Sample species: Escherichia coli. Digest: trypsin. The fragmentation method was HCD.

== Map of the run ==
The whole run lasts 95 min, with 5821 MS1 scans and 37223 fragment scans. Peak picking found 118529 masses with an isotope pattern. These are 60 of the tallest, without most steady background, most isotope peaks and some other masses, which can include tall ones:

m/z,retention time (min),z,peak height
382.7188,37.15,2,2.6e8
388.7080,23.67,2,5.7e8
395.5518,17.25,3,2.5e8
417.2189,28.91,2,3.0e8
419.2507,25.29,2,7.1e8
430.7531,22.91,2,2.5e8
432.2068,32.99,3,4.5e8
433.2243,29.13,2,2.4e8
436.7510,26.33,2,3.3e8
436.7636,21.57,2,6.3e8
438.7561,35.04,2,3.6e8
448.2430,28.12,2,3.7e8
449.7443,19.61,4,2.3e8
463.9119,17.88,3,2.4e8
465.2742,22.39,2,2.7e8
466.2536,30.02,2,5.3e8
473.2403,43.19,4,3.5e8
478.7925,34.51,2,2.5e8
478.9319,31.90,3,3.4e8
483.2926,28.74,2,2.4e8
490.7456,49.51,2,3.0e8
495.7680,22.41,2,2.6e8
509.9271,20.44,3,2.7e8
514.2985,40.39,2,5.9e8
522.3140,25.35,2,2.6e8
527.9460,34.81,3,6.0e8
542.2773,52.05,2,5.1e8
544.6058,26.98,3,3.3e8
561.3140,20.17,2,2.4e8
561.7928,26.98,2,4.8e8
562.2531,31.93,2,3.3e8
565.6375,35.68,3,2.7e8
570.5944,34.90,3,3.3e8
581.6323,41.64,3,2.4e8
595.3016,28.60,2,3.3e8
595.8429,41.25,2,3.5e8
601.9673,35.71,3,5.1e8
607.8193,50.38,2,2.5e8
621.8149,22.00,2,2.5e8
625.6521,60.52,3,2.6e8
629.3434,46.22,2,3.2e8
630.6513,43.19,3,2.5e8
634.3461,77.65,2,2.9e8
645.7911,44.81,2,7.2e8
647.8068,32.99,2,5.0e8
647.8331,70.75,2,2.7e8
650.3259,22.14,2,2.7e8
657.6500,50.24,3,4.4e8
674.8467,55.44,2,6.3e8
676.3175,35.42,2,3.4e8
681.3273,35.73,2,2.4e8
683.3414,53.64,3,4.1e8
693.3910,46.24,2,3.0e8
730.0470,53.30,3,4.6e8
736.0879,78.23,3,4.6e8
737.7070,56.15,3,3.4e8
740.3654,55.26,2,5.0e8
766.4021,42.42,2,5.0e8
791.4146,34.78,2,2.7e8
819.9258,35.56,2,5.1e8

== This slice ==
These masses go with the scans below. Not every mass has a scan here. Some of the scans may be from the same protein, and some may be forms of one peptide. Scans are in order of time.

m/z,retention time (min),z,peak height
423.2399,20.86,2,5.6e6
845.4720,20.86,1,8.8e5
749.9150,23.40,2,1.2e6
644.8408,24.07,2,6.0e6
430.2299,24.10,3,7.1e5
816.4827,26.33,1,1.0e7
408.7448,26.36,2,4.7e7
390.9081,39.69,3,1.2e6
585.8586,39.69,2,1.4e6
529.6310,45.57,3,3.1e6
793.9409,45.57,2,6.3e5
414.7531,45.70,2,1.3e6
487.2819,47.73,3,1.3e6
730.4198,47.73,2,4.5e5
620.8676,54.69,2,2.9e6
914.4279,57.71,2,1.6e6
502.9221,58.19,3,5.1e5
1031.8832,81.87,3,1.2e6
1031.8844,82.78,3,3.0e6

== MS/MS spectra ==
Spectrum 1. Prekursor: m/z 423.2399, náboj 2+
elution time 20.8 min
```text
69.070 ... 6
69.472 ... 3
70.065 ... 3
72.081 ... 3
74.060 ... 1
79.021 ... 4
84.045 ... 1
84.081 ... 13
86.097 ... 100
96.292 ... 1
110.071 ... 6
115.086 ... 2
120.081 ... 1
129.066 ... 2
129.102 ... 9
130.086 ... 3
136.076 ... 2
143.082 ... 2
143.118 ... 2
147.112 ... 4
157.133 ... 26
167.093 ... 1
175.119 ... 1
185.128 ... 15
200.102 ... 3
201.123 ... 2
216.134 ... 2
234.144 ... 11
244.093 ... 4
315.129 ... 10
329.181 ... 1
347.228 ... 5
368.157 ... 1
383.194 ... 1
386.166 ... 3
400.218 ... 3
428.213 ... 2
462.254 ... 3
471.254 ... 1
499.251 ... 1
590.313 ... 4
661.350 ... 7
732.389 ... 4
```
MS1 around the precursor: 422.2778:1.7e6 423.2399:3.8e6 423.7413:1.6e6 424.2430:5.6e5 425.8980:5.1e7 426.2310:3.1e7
Peaks accounted for: {"K-NH3 immonium": 84.081, "L/I immonium": 86.097, "int. AA-CO": 115.086, "int. AG": 129.066, "y1-H2O": 129.102, "y1-NH3": 130.086, "int. AA": 143.082, "y1": 147.112, "a2": 157.133, "b2": 185.128, "int. AAG": 200.102, "int. IS": 201.123, "y2-H2O": 216.134, "y2": 234.144, "int. GAD": 244.093, "int. AGAD": 315.129, "y3": 347.228, "y4": 462.254, "a6": 471.254, "b6": 499.251, "y6": 590.313, "y7": 661.350, "y8": 732.389}
Interpretation: IAAGADISK
Certainty: confident, 99%
From: DNA-binding protein HU-beta (hupB, P0ACF6)

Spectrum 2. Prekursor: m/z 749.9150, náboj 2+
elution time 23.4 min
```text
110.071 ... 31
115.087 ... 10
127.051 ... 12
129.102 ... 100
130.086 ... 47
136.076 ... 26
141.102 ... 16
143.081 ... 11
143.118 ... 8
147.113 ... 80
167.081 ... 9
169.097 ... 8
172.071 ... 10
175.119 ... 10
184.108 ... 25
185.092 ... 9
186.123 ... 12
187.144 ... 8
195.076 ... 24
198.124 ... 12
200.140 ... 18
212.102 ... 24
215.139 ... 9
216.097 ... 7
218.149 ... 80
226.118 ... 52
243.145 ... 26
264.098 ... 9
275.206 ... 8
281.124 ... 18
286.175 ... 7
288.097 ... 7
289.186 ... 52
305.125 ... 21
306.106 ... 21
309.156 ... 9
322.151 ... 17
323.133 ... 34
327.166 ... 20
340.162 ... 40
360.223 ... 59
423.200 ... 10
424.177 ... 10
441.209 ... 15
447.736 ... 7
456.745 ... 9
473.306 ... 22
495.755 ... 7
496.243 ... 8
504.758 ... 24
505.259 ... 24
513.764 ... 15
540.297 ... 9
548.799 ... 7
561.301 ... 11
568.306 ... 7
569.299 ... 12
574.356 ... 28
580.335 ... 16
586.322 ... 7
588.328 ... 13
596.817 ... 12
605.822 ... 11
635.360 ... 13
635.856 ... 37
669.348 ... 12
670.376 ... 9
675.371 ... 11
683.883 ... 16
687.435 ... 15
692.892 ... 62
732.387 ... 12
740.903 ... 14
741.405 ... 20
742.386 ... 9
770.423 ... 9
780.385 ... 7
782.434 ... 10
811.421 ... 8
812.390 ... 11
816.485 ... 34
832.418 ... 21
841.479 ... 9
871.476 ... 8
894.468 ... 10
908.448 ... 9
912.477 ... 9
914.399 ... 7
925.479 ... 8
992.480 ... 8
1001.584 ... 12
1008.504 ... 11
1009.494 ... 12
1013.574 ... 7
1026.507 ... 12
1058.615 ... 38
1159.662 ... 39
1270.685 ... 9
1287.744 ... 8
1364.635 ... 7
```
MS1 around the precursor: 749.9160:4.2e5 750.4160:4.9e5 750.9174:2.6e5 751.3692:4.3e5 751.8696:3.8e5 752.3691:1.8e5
Peaks accounted for: {"int. AA-CO": 115.087, "y1-H2O": 129.102, "y1-NH3": 130.086, "int. AA": 143.081, "y1": 147.113, "a2": 184.108, "int. IT-CO": 187.144, "b2-NH3": 195.076, "int. PQ-CO": 198.124, "y2-H2O": 200.140, "b2": 212.102, "int. IT": 215.139, "y2": 218.149, "int. PQ": 226.118, "int. GK(cam)": 243.145, "int. TIA": 286.175, "y3": 289.186, "int. PQT-H2O": 309.156, "b3-H2O": 322.151, "b3-NH3": 323.133, "int. PQT": 327.166, "b3": 340.162, "y4": 360.223, "b4-H2O": 423.200, "b4-NH3": 424.177, "b4": 441.209, "y5": 473.306, "b9-H2O^2+": 504.758, "b9-NH3^2+": 505.259, "b9^2+": 513.764, "b10-H2O^2+": 561.301, "int. PQTGK(cam)": 569.299, "y6": 574.356, "y11^2+": 580.335, "b11-H2O^2+": 596.817, "b11^2+": 605.822, "y12-H2O^2+": 635.360, "y12-NH3^2+": 635.856, "y13-H2O^2+": 683.883, "y7": 687.435, "y13^2+": 692.892, "precursor-H2O^2+": 740.903, "precursor-NH3^2+": 741.405, "b7": 812.390, "y8": 816.485, "b8-NH3": 908.448, "b8": 925.479, "y9": 1001.584, "b9-H2O": 1008.504, "b9-NH3": 1009.494, "b9": 1026.507, "y10": 1058.615, "y11": 1159.662, "y12-NH3": 1270.685, "y12": 1287.744}
Interpretation: NPQTGK(cam)EITIAAAK
Certainty: probable, 85%
From: DNA-binding protein HU-beta (hupB, P0ACF6)

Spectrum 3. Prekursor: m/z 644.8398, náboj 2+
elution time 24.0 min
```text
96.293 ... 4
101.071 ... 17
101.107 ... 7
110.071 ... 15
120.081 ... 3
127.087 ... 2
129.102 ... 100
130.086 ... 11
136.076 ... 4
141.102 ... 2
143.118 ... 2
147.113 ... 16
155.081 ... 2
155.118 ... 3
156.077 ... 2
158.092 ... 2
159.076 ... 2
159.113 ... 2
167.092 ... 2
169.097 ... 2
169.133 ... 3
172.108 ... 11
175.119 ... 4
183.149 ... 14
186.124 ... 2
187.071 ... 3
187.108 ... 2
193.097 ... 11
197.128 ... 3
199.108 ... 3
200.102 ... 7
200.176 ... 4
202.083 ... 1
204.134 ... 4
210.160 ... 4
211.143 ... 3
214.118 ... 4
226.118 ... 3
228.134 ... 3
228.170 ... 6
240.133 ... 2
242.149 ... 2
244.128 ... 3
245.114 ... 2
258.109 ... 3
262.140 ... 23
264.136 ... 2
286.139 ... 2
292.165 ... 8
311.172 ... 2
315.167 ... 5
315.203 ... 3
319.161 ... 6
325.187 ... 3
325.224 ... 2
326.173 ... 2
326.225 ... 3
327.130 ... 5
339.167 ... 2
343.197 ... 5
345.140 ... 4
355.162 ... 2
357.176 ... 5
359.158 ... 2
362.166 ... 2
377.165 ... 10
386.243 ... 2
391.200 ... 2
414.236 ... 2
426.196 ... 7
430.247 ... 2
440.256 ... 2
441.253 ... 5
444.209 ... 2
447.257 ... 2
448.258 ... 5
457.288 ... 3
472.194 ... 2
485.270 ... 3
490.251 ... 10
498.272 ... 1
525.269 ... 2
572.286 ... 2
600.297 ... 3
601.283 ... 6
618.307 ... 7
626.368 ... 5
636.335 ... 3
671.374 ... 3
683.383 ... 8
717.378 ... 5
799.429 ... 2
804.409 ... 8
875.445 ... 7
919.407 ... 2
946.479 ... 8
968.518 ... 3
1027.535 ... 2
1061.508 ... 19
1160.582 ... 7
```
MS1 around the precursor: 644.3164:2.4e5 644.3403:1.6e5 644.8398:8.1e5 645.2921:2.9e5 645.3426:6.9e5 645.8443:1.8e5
Peaks accounted for: {"Q immonium": 101.071, "a1": 101.107, "y1-H2O": 129.102, "y1-NH3": 130.086, "y1": 147.113, "a2": 200.176, "b2-H2O": 210.160, "b2-NH3": 211.143, "b2": 228.170, "y2-H2O": 244.128, "y2-NH3": 245.114, "int. DAA": 258.109, "y2": 262.140, "int. VDA": 286.139, "int. SVQ": 315.167, "a3": 315.203, "b3-H2O": 325.187, "b3-NH3": 326.173, "b3": 343.197, "int. DAAS": 345.140, "int. QLD": 357.176, "y3-H2O": 359.158, "y3": 377.165, "b4": 414.236, "b5": 485.270, "y4": 490.251, "y5-H2O": 600.297, "y5-NH3": 601.283, "y5": 618.307, "b7": 671.374, "y6": 717.378, "b8": 799.429, "y7": 804.409, "y8": 875.445, "y9": 946.479, "b10": 1027.535, "y10": 1061.508, "y11": 1160.582}
Interpretation: KVDAASVQLDDK
Certainty: confident, 99%
From: Uncharacterized protein YgiM (ygiM, P0ADU0)

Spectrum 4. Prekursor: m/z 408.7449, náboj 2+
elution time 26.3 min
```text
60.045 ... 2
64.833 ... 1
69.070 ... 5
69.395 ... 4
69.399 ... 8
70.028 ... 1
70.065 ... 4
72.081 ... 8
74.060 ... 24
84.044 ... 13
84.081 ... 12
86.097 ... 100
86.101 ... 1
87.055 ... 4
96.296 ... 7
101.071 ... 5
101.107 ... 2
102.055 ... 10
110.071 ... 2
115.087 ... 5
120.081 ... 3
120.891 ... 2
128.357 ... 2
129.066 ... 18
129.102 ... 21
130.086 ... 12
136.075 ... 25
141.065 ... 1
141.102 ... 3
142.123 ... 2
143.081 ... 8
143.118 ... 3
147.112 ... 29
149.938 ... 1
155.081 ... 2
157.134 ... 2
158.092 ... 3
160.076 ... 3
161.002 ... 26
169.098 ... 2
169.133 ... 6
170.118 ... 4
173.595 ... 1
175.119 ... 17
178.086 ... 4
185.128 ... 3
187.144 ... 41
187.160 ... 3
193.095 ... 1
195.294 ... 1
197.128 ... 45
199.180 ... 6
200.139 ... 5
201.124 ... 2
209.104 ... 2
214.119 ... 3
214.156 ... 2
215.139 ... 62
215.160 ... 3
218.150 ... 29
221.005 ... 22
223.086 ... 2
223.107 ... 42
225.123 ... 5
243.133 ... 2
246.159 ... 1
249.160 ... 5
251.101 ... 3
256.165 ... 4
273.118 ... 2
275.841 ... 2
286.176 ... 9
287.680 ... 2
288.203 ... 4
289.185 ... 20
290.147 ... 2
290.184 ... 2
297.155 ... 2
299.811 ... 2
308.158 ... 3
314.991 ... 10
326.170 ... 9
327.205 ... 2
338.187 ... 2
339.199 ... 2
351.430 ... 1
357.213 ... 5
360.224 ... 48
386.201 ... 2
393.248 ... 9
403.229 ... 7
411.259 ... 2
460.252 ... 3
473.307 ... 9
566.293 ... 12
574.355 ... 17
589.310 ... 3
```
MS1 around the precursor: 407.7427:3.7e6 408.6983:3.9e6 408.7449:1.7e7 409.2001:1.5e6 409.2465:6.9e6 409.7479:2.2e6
Compared with scan 2, this peptide measures about 682.34 Da lighter. Shared peaks include scan 2's y1, y2, y3, y4, y5 and y6. Moved by the same mass: scan 2's b8 to 243.133 (b2 here).
Peaks accounted for: {"T immonium": 74.060, "E-H2O immonium": 84.044, "K-NH3 immonium": 84.081, "L/I immonium": 86.097, "K immonium": 101.107, "a1": 102.055, "y1-H2O": 129.102, "y1-NH3": 130.086, "y1": 147.112, "y2-H2O": 200.139, "y2-NH3": 201.124, "int. AAA": 214.119, "a2": 215.139, "y2": 218.150, "b2-H2O": 225.123, "b2": 243.133, "int. IAA": 256.165, "int. TIA": 286.176, "y6^2+": 287.680, "y3": 289.185, "b3-H2O": 326.170, "int. IAAA": 327.205, "int. TIAA": 357.213, "y4": 360.224, "y5": 473.307, "y6": 574.355}
Interpretation: EITIAAAK
Certainty: confident, 99%
From: DNA-binding protein HU-beta (hupB, P0ACF6)

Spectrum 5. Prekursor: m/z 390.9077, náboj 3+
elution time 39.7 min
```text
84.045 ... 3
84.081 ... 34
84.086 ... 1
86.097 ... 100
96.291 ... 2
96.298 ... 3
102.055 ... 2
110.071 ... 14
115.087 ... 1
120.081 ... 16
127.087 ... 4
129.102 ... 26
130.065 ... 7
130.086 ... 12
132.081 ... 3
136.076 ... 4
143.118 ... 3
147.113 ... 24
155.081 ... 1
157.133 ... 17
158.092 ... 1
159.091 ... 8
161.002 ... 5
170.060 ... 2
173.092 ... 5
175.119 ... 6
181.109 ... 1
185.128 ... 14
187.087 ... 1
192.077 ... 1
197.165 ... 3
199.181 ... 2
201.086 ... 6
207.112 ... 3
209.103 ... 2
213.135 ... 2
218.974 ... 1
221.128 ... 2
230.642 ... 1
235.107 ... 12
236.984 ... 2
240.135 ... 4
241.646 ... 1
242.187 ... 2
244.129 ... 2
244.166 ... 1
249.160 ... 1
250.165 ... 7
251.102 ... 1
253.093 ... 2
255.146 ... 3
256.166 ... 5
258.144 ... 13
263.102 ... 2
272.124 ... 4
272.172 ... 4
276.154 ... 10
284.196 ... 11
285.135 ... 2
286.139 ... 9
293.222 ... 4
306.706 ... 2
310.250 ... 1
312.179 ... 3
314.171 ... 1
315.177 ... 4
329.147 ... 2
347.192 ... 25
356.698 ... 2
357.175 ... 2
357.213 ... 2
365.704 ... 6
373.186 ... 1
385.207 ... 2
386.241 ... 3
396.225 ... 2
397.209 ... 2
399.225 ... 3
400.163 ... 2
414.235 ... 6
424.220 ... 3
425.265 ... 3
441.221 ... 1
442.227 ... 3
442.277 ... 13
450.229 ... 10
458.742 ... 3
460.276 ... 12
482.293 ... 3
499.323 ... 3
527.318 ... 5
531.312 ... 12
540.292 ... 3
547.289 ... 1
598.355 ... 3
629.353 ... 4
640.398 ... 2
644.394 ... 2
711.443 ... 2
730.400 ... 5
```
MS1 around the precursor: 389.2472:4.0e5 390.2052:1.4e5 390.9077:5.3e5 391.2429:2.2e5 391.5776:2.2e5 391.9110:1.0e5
Peaks accounted for: {"E-H2O immonium": 84.045, "K-NH3 immonium": 84.081, "L/I immonium": 86.097, "E immonium": 102.055, "y1-H2O": 129.102, "y1-NH3": 130.086, "y1": 147.113, "y4^2+": 230.642, "b2": 242.187, "int. AIA": 256.166, "y2-H2O": 258.144, "y8^3+": 272.172, "y2": 276.154, "int. GLL": 284.196, "int. DGL": 286.139, "int. IAE": 314.171, "y3": 347.192, "b3": 357.213, "int. AIAE": 385.207, "a4": 386.241, "b4-H2O": 396.225, "b4-NH3": 397.209, "int. DGLL": 399.225, "b4": 414.235, "y4": 460.276, "a5": 499.323, "b5": 527.318, "y5": 531.312, "b6": 640.398, "y6": 644.394, "b7": 711.443}
Interpretation: LKDGLLAIAEK
Certainty: confident, 99%
From: 4-aminobutyrate aminotransferase GabT (gabT, P22256)

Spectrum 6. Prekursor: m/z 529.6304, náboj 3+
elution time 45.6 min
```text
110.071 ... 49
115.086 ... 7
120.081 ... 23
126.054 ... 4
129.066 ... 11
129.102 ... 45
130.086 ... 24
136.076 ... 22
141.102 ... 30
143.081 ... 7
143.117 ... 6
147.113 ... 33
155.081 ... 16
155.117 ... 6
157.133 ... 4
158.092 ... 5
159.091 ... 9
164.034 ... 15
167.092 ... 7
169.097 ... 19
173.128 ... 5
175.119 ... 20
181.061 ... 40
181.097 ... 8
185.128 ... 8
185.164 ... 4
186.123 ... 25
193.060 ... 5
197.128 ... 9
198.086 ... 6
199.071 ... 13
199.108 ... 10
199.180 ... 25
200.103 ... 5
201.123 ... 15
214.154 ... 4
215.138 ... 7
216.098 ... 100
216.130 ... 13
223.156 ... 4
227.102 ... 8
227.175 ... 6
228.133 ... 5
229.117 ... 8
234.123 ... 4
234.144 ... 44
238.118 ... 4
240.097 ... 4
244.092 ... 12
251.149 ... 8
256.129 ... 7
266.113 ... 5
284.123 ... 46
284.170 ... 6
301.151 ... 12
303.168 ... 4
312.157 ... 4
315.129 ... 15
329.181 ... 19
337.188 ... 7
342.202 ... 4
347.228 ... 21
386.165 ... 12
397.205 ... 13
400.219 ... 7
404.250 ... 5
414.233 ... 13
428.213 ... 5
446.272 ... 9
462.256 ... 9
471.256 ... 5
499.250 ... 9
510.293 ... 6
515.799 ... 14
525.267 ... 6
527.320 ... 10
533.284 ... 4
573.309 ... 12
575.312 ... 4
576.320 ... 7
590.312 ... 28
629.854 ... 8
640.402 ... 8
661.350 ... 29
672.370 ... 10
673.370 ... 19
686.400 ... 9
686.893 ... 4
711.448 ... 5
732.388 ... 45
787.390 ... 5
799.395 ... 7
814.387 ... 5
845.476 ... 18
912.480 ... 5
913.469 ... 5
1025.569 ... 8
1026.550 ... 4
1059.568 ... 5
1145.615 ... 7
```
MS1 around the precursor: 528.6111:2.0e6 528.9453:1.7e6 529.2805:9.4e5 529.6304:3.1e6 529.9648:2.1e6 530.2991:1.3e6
Against scan 1, the neutral mass is about 741.40 Da heavier. Shared peaks include scan 1's y1, y2, y3, y4, y6, y7 and y8.
Peaks accounted for: {"y1-H2O": 129.102, "y1-NH3": 130.086, "y1": 147.113, "b2-H2O": 198.086, "b2-NH3": 199.071, "int. AAG": 200.103, "b2": 216.098, "y2": 234.144, "int. GAD": 244.092, "b3-NH3": 312.157, "int. AGAD": 315.129, "b3": 329.181, "int. LID": 342.202, "y3": 347.228, "y9-H2O^2+": 414.233, "y4": 462.256, "y10^2+": 515.799, "int. LIDK(cam)": 527.320, "y11^2+": 573.309, "y6": 590.312, "y12^2+": 629.854, "y7": 661.350, "y13^2+": 686.400, "y8": 732.388, "y9": 845.476, "y11": 1145.615}
Interpretation: SQLIDK(cam)IAAGADISK
Certainty: probable, 85%
From: DNA-binding protein HU-beta (hupB, P0ACF6)

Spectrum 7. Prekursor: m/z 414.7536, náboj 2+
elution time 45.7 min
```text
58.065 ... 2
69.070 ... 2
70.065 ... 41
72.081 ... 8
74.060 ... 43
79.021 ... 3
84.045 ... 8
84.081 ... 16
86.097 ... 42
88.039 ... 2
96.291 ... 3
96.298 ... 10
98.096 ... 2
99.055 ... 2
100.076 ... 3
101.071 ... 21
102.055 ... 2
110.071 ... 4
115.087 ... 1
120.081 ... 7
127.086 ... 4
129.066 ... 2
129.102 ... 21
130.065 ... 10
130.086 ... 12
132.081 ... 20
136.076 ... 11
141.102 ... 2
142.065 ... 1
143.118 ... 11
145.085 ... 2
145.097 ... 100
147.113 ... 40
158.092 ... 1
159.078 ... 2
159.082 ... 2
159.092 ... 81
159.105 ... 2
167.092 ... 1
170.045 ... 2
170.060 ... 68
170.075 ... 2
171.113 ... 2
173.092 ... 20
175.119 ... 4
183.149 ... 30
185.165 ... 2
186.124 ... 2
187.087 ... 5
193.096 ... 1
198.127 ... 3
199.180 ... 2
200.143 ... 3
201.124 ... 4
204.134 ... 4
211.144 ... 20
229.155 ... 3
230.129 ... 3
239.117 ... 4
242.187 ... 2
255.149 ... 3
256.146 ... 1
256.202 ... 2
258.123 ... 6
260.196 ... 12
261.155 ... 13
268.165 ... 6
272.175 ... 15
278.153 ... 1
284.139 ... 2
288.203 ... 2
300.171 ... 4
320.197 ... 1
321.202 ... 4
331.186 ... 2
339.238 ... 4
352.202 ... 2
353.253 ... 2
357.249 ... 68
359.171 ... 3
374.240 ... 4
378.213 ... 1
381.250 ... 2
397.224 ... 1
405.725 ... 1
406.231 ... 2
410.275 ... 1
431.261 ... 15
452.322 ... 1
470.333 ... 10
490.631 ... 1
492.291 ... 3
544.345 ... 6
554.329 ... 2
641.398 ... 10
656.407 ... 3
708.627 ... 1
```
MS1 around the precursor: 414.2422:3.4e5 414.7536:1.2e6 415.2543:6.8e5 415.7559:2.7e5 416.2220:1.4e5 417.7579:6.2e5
Peaks accounted for: {"P immonium": 70.065, "a1": 74.060, "K-NH3 immonium": 84.081, "L/I immonium": 86.097, "y1-H2O": 129.102, "y1-NH3": 130.086, "a2": 145.097, "y1": 147.113, "W immonium": 159.092, "b2": 173.092, "int. IP-CO": 183.149, "int. IP": 211.144, "int. AW-CO": 230.129, "y2-H2O": 242.187, "int. AW": 258.123, "y2": 260.196, "int. WI-CO": 272.175, "int. WI": 300.171, "y5-NH3^2+": 320.197, "y3-H2O": 339.238, "y3": 357.249, "b3": 359.171, "y4-H2O": 452.322, "y4": 470.333, "y5": 656.407}
Interpretation: TAWIPLK
Certainty: confident, 99%
From: Uncharacterized protein YgiM (ygiM, P0ADU0)
Another precursor seems to contribute: WPIGLGGK (2+), giving y2 204.134, y3 261.155, b2 284.139, y4 374.240, b3 397.224, y5 431.261, y6 544.345, y7 641.398

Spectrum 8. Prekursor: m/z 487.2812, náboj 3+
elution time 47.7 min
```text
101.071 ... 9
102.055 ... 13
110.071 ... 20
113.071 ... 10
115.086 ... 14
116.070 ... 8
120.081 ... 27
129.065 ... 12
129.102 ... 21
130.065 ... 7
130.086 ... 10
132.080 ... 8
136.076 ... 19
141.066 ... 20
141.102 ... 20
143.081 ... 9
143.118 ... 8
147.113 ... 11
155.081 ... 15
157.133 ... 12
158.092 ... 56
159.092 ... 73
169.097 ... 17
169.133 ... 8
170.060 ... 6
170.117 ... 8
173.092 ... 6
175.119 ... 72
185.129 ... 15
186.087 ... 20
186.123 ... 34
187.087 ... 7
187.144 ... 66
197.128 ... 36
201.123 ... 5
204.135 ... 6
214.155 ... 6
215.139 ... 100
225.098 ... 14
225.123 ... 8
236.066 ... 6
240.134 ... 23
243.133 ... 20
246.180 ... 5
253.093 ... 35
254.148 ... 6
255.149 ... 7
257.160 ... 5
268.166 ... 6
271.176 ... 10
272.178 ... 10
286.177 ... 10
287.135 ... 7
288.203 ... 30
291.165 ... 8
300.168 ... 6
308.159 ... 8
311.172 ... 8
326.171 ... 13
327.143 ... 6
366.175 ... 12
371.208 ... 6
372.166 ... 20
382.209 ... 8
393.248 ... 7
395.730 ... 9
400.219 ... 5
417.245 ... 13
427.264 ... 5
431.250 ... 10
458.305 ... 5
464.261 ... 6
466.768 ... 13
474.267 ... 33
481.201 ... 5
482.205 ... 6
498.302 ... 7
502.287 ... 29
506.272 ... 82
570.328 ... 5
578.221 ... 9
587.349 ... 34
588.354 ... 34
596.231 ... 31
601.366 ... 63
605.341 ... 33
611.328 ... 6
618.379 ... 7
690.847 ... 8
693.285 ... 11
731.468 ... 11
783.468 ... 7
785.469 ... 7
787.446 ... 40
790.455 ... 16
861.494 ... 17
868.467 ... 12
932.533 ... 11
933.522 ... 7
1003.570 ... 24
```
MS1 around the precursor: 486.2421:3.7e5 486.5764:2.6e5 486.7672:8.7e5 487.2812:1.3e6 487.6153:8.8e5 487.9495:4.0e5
Against scan 4, this peptide measures about 643.35 Da heavier. Recurring here: that scan's b2. Shifted by that mass: scan 4's y1 to 790.455 (y6 here), y2 to 861.494 (y7 here), y3 to 932.533 (y8 here), y4 to 1003.570 (y9 here).
Peaks accounted for: {"a1": 102.055, "F immonium": 120.081, "y1-NH3": 158.092, "y1": 175.119, "a2": 215.139, "b2-H2O": 225.123, "b2": 243.133, "int. TIA-H2O": 268.166, "int. TIA": 286.177, "b3-H2O": 326.171, "y6^2+": 395.730, "int. AAK(cam)V": 427.264, "y7^2+": 431.250, "y8^2+": 466.768, "y9^2+": 502.287, "y4": 506.272, "y5": 605.341, "y6": 790.455, "y7": 861.494, "y8": 932.533, "y9": 1003.570}
Interpretation: EITIAAAK(cam)VPSFR
Certainty: probable, 90%
From: DNA-binding protein HU-beta (hupB, P0ACF6)

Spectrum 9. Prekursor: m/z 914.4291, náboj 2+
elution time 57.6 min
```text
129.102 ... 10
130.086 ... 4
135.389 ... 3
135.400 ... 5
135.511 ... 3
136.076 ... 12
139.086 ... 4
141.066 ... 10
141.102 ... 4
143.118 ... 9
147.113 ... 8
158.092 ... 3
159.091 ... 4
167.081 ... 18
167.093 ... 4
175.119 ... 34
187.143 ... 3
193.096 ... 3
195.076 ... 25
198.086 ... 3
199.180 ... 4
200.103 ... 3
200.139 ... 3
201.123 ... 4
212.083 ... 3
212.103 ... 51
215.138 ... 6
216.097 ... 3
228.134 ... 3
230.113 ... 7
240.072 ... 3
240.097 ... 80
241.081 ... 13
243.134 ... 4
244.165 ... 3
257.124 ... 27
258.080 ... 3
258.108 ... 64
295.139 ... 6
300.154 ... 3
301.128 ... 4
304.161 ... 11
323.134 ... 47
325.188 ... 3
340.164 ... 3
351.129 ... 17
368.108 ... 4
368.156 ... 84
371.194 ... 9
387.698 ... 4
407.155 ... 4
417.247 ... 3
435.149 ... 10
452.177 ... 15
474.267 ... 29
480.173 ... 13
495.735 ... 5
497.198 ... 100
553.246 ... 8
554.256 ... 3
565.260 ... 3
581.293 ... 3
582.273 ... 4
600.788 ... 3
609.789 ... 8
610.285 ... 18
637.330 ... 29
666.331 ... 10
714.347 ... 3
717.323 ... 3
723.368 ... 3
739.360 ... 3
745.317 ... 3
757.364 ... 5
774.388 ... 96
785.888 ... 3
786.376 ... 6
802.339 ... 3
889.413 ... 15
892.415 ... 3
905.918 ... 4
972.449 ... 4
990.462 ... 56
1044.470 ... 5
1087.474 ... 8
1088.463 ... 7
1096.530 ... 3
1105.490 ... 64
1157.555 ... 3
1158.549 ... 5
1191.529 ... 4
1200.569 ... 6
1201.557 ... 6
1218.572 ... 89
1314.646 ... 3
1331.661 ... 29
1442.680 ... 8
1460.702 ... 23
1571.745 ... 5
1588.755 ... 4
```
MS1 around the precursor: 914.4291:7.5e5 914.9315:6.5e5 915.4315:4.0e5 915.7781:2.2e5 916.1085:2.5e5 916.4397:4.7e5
Peaks accounted for: no assignments
Interpretation: not identified

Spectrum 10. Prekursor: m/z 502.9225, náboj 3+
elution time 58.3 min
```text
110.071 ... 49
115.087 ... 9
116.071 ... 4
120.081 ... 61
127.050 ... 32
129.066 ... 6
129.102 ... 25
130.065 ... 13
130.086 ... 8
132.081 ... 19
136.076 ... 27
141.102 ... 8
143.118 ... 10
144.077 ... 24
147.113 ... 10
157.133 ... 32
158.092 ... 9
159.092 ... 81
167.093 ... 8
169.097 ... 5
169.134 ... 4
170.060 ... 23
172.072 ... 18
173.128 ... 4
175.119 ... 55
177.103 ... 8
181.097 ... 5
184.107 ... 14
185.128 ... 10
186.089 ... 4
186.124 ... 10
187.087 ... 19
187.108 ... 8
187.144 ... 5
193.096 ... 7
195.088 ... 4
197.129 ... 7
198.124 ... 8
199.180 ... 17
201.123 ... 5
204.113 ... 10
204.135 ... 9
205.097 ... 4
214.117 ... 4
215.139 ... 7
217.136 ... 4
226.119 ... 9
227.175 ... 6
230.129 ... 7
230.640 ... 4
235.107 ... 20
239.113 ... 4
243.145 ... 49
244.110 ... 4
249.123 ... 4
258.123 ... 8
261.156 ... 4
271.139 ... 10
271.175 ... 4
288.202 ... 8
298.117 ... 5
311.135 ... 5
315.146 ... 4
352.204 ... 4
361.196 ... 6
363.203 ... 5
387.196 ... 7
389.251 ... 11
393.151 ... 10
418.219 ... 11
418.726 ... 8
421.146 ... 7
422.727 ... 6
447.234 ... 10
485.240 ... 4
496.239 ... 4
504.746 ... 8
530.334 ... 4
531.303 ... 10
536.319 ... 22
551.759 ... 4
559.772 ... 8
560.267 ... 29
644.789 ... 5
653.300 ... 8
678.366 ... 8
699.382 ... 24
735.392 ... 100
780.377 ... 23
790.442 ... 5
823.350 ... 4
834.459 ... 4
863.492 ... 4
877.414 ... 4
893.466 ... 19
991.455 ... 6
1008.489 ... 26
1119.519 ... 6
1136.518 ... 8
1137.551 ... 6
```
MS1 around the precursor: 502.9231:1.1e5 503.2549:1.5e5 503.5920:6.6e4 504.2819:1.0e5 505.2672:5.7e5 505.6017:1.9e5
Peaks accounted for: {"H immonium": 110.071, "F immonium": 120.081, "Y immonium": 136.076, "a2": 157.133, "y1-NH3": 158.092, "W immonium": 159.092, "int. GH-CO": 167.093, "y1": 175.119, "b2": 185.128, "y3-H2O^2+": 186.124, "int. TL-CO": 187.144, "int. GH": 195.088, "int. TL-H2O": 197.129, "int. TL": 215.139, "int. AW-CO": 230.129, "int. FT": 249.123, "int. AW": 258.123, "y2-NH3": 271.175, "y2": 288.202, "int. WQ": 315.146, "y3": 389.251, "y6^2+": 418.726, "y7^2+": 447.234, "y8-NH3^2+": 496.239, "y8^2+": 504.746, "y4": 536.319, "y9-H2O^2+": 559.772, "y9-NH3^2+": 560.267, "b6-H2O": 653.300, "y5": 699.382, "y7": 893.466, "y8-NH3": 991.455, "y8": 1008.489, "y9-NH3": 1119.519}
Interpretation: LAWQN(deam)GHYFTLR
Certainty: probable, 90%
From: Phosphotransferase RcsD (rcsD, P39838)

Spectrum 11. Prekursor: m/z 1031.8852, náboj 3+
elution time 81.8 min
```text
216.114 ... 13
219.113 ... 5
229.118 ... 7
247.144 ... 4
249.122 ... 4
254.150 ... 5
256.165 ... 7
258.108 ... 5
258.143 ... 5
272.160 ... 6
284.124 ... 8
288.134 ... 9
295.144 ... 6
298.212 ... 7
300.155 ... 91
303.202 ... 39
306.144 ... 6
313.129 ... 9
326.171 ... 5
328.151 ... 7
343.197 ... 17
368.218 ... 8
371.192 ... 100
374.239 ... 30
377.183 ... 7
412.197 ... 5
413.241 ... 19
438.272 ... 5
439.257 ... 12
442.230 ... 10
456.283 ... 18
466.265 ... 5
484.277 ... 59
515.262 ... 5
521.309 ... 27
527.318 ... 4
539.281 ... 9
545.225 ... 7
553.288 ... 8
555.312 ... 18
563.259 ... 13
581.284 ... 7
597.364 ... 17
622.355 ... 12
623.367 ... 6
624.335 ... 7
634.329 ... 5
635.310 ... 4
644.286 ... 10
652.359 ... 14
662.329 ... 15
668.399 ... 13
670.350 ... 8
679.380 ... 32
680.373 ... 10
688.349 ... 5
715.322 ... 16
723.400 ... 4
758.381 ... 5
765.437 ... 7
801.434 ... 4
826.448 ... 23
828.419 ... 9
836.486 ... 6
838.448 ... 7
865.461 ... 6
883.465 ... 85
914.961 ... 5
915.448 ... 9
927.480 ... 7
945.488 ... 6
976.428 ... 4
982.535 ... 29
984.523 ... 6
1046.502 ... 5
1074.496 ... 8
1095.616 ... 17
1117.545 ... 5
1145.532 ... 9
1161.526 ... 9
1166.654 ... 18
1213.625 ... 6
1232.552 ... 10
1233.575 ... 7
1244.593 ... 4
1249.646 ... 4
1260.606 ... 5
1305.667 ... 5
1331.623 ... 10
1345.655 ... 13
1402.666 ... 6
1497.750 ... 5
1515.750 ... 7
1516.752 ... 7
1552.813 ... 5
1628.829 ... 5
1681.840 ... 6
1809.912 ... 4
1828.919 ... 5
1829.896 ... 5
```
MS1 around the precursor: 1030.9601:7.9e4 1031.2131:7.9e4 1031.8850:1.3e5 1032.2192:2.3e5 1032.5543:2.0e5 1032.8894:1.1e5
Peaks accounted for: no assignments
Interpretation: unknown

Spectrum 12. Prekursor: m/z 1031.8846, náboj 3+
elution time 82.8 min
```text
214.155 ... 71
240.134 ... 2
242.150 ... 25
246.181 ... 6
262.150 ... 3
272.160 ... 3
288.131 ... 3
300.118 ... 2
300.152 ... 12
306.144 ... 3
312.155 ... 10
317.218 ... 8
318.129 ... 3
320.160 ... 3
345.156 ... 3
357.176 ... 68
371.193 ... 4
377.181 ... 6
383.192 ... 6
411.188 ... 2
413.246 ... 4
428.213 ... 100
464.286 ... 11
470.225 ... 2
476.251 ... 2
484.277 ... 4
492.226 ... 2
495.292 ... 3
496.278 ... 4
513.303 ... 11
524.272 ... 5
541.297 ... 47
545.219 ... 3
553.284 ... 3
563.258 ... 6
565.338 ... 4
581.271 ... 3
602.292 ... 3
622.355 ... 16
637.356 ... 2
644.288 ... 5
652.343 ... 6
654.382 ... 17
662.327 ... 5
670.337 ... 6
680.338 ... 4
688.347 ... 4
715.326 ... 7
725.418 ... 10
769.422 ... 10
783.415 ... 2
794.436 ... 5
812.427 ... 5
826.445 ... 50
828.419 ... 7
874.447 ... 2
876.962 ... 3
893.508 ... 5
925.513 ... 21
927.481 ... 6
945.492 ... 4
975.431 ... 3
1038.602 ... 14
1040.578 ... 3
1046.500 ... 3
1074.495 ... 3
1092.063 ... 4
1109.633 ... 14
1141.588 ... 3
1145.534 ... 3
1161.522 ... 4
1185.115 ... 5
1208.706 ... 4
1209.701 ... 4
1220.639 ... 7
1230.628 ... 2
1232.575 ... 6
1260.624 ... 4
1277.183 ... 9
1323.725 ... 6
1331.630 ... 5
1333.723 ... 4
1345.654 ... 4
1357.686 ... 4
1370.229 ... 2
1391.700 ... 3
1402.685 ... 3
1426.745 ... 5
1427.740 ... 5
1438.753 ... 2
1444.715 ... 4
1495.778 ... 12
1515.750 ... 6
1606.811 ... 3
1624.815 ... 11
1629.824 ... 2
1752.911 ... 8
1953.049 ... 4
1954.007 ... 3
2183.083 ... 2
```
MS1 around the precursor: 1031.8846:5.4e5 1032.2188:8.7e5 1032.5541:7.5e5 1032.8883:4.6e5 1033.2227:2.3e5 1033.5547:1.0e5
Peaks accounted for: {"a2": 214.155, "b2": 242.150, "y2": 246.181, "int. IAS": 272.160, "int. FGT-H2O": 288.131, "int. TES-H2O": 300.118, "int. LDA": 300.152, "int. FGT": 306.144, "y3": 317.218, "int. TES": 318.129, "int. TFA": 320.160, "b3": 357.176, "int. GTFA": 377.181, "b4": 428.213, "y4": 464.286, "a5": 513.303, "b5": 541.297, "y5": 565.338, "y6": 622.355, "b6": 654.382, "b7": 725.418, "y7": 769.422, "b8-H2O": 794.436, "y8": 826.445, "y17^2+": 876.962, "b9-H2O": 893.508, "y9": 925.513, "y10": 1038.602, "y21^2+": 1092.063, "y11": 1109.633, "y23^2+": 1185.115, "y12": 1208.706, "y12 isotope": 1209.701, "y24^2+": 1220.639, "y25^2+": 1277.183, "y13": 1323.725, "y26^2+": 1333.723, "y28^2+": 1426.745, "y14": 1438.753, "y15": 1495.778, "y16-H2O": 1606.811, "y16": 1624.815, "y17": 1752.911}
Interpretation: (cam)-ALDAIIASVTESLKEGDDVALVGFGTFAVK
Certainty: likely, 75%
From: DNA-binding protein HU-beta (hupB, P0ACF6), if the peptide is right

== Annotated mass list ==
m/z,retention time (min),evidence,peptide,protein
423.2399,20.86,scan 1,IAAGADISK,hupB
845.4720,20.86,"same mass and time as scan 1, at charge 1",IAAGADISK,hupB
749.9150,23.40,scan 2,NPQTGK(cam)EITIAAAK,hupB
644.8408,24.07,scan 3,KVDAASVQLDDK,ygiM
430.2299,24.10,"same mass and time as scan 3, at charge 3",KVDAASVQLDDK,ygiM
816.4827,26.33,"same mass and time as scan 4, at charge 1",EITIAAAK,hupB
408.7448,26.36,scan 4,EITIAAAK,hupB
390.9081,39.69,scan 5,LKDGLLAIAEK,gabT
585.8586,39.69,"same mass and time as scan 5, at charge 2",LKDGLLAIAEK,gabT
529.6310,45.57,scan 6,SQLIDK(cam)IAAGADISK,hupB
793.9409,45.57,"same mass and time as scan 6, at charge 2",SQLIDK(cam)IAAGADISK,hupB
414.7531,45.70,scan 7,TAWIPLK,ygiM
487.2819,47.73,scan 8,EITIAAAK(cam)VPSFR,hupB
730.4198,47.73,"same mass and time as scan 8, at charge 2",EITIAAAK(cam)VPSFR,hupB
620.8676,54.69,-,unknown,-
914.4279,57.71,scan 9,unknown,-
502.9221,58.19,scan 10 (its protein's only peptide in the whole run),LAWQN(deam)GHYFTLR,rcsD (rests on one peptide)
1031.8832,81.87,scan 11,unknown,-
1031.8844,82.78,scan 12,(cam)-ALDAIIASVTESLKEGDDVALVGFGTFAVK (uncertain),"hupB, if the peptide is right"

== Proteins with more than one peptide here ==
- Scans 1, 2, 4, 6 and 8: 5 peptides of DNA-binding protein HU-beta (hupB, P0ACF6). These scans cover residues 4-18 and 62-80 of its 90 residues. Scan 12 may belong here too.
- Scans 3 and 7: 2 peptides of Uncharacterized protein YgiM (ygiM, P0ADU0). These scans cover residues 77-83 and 154-165 of its 206 residues.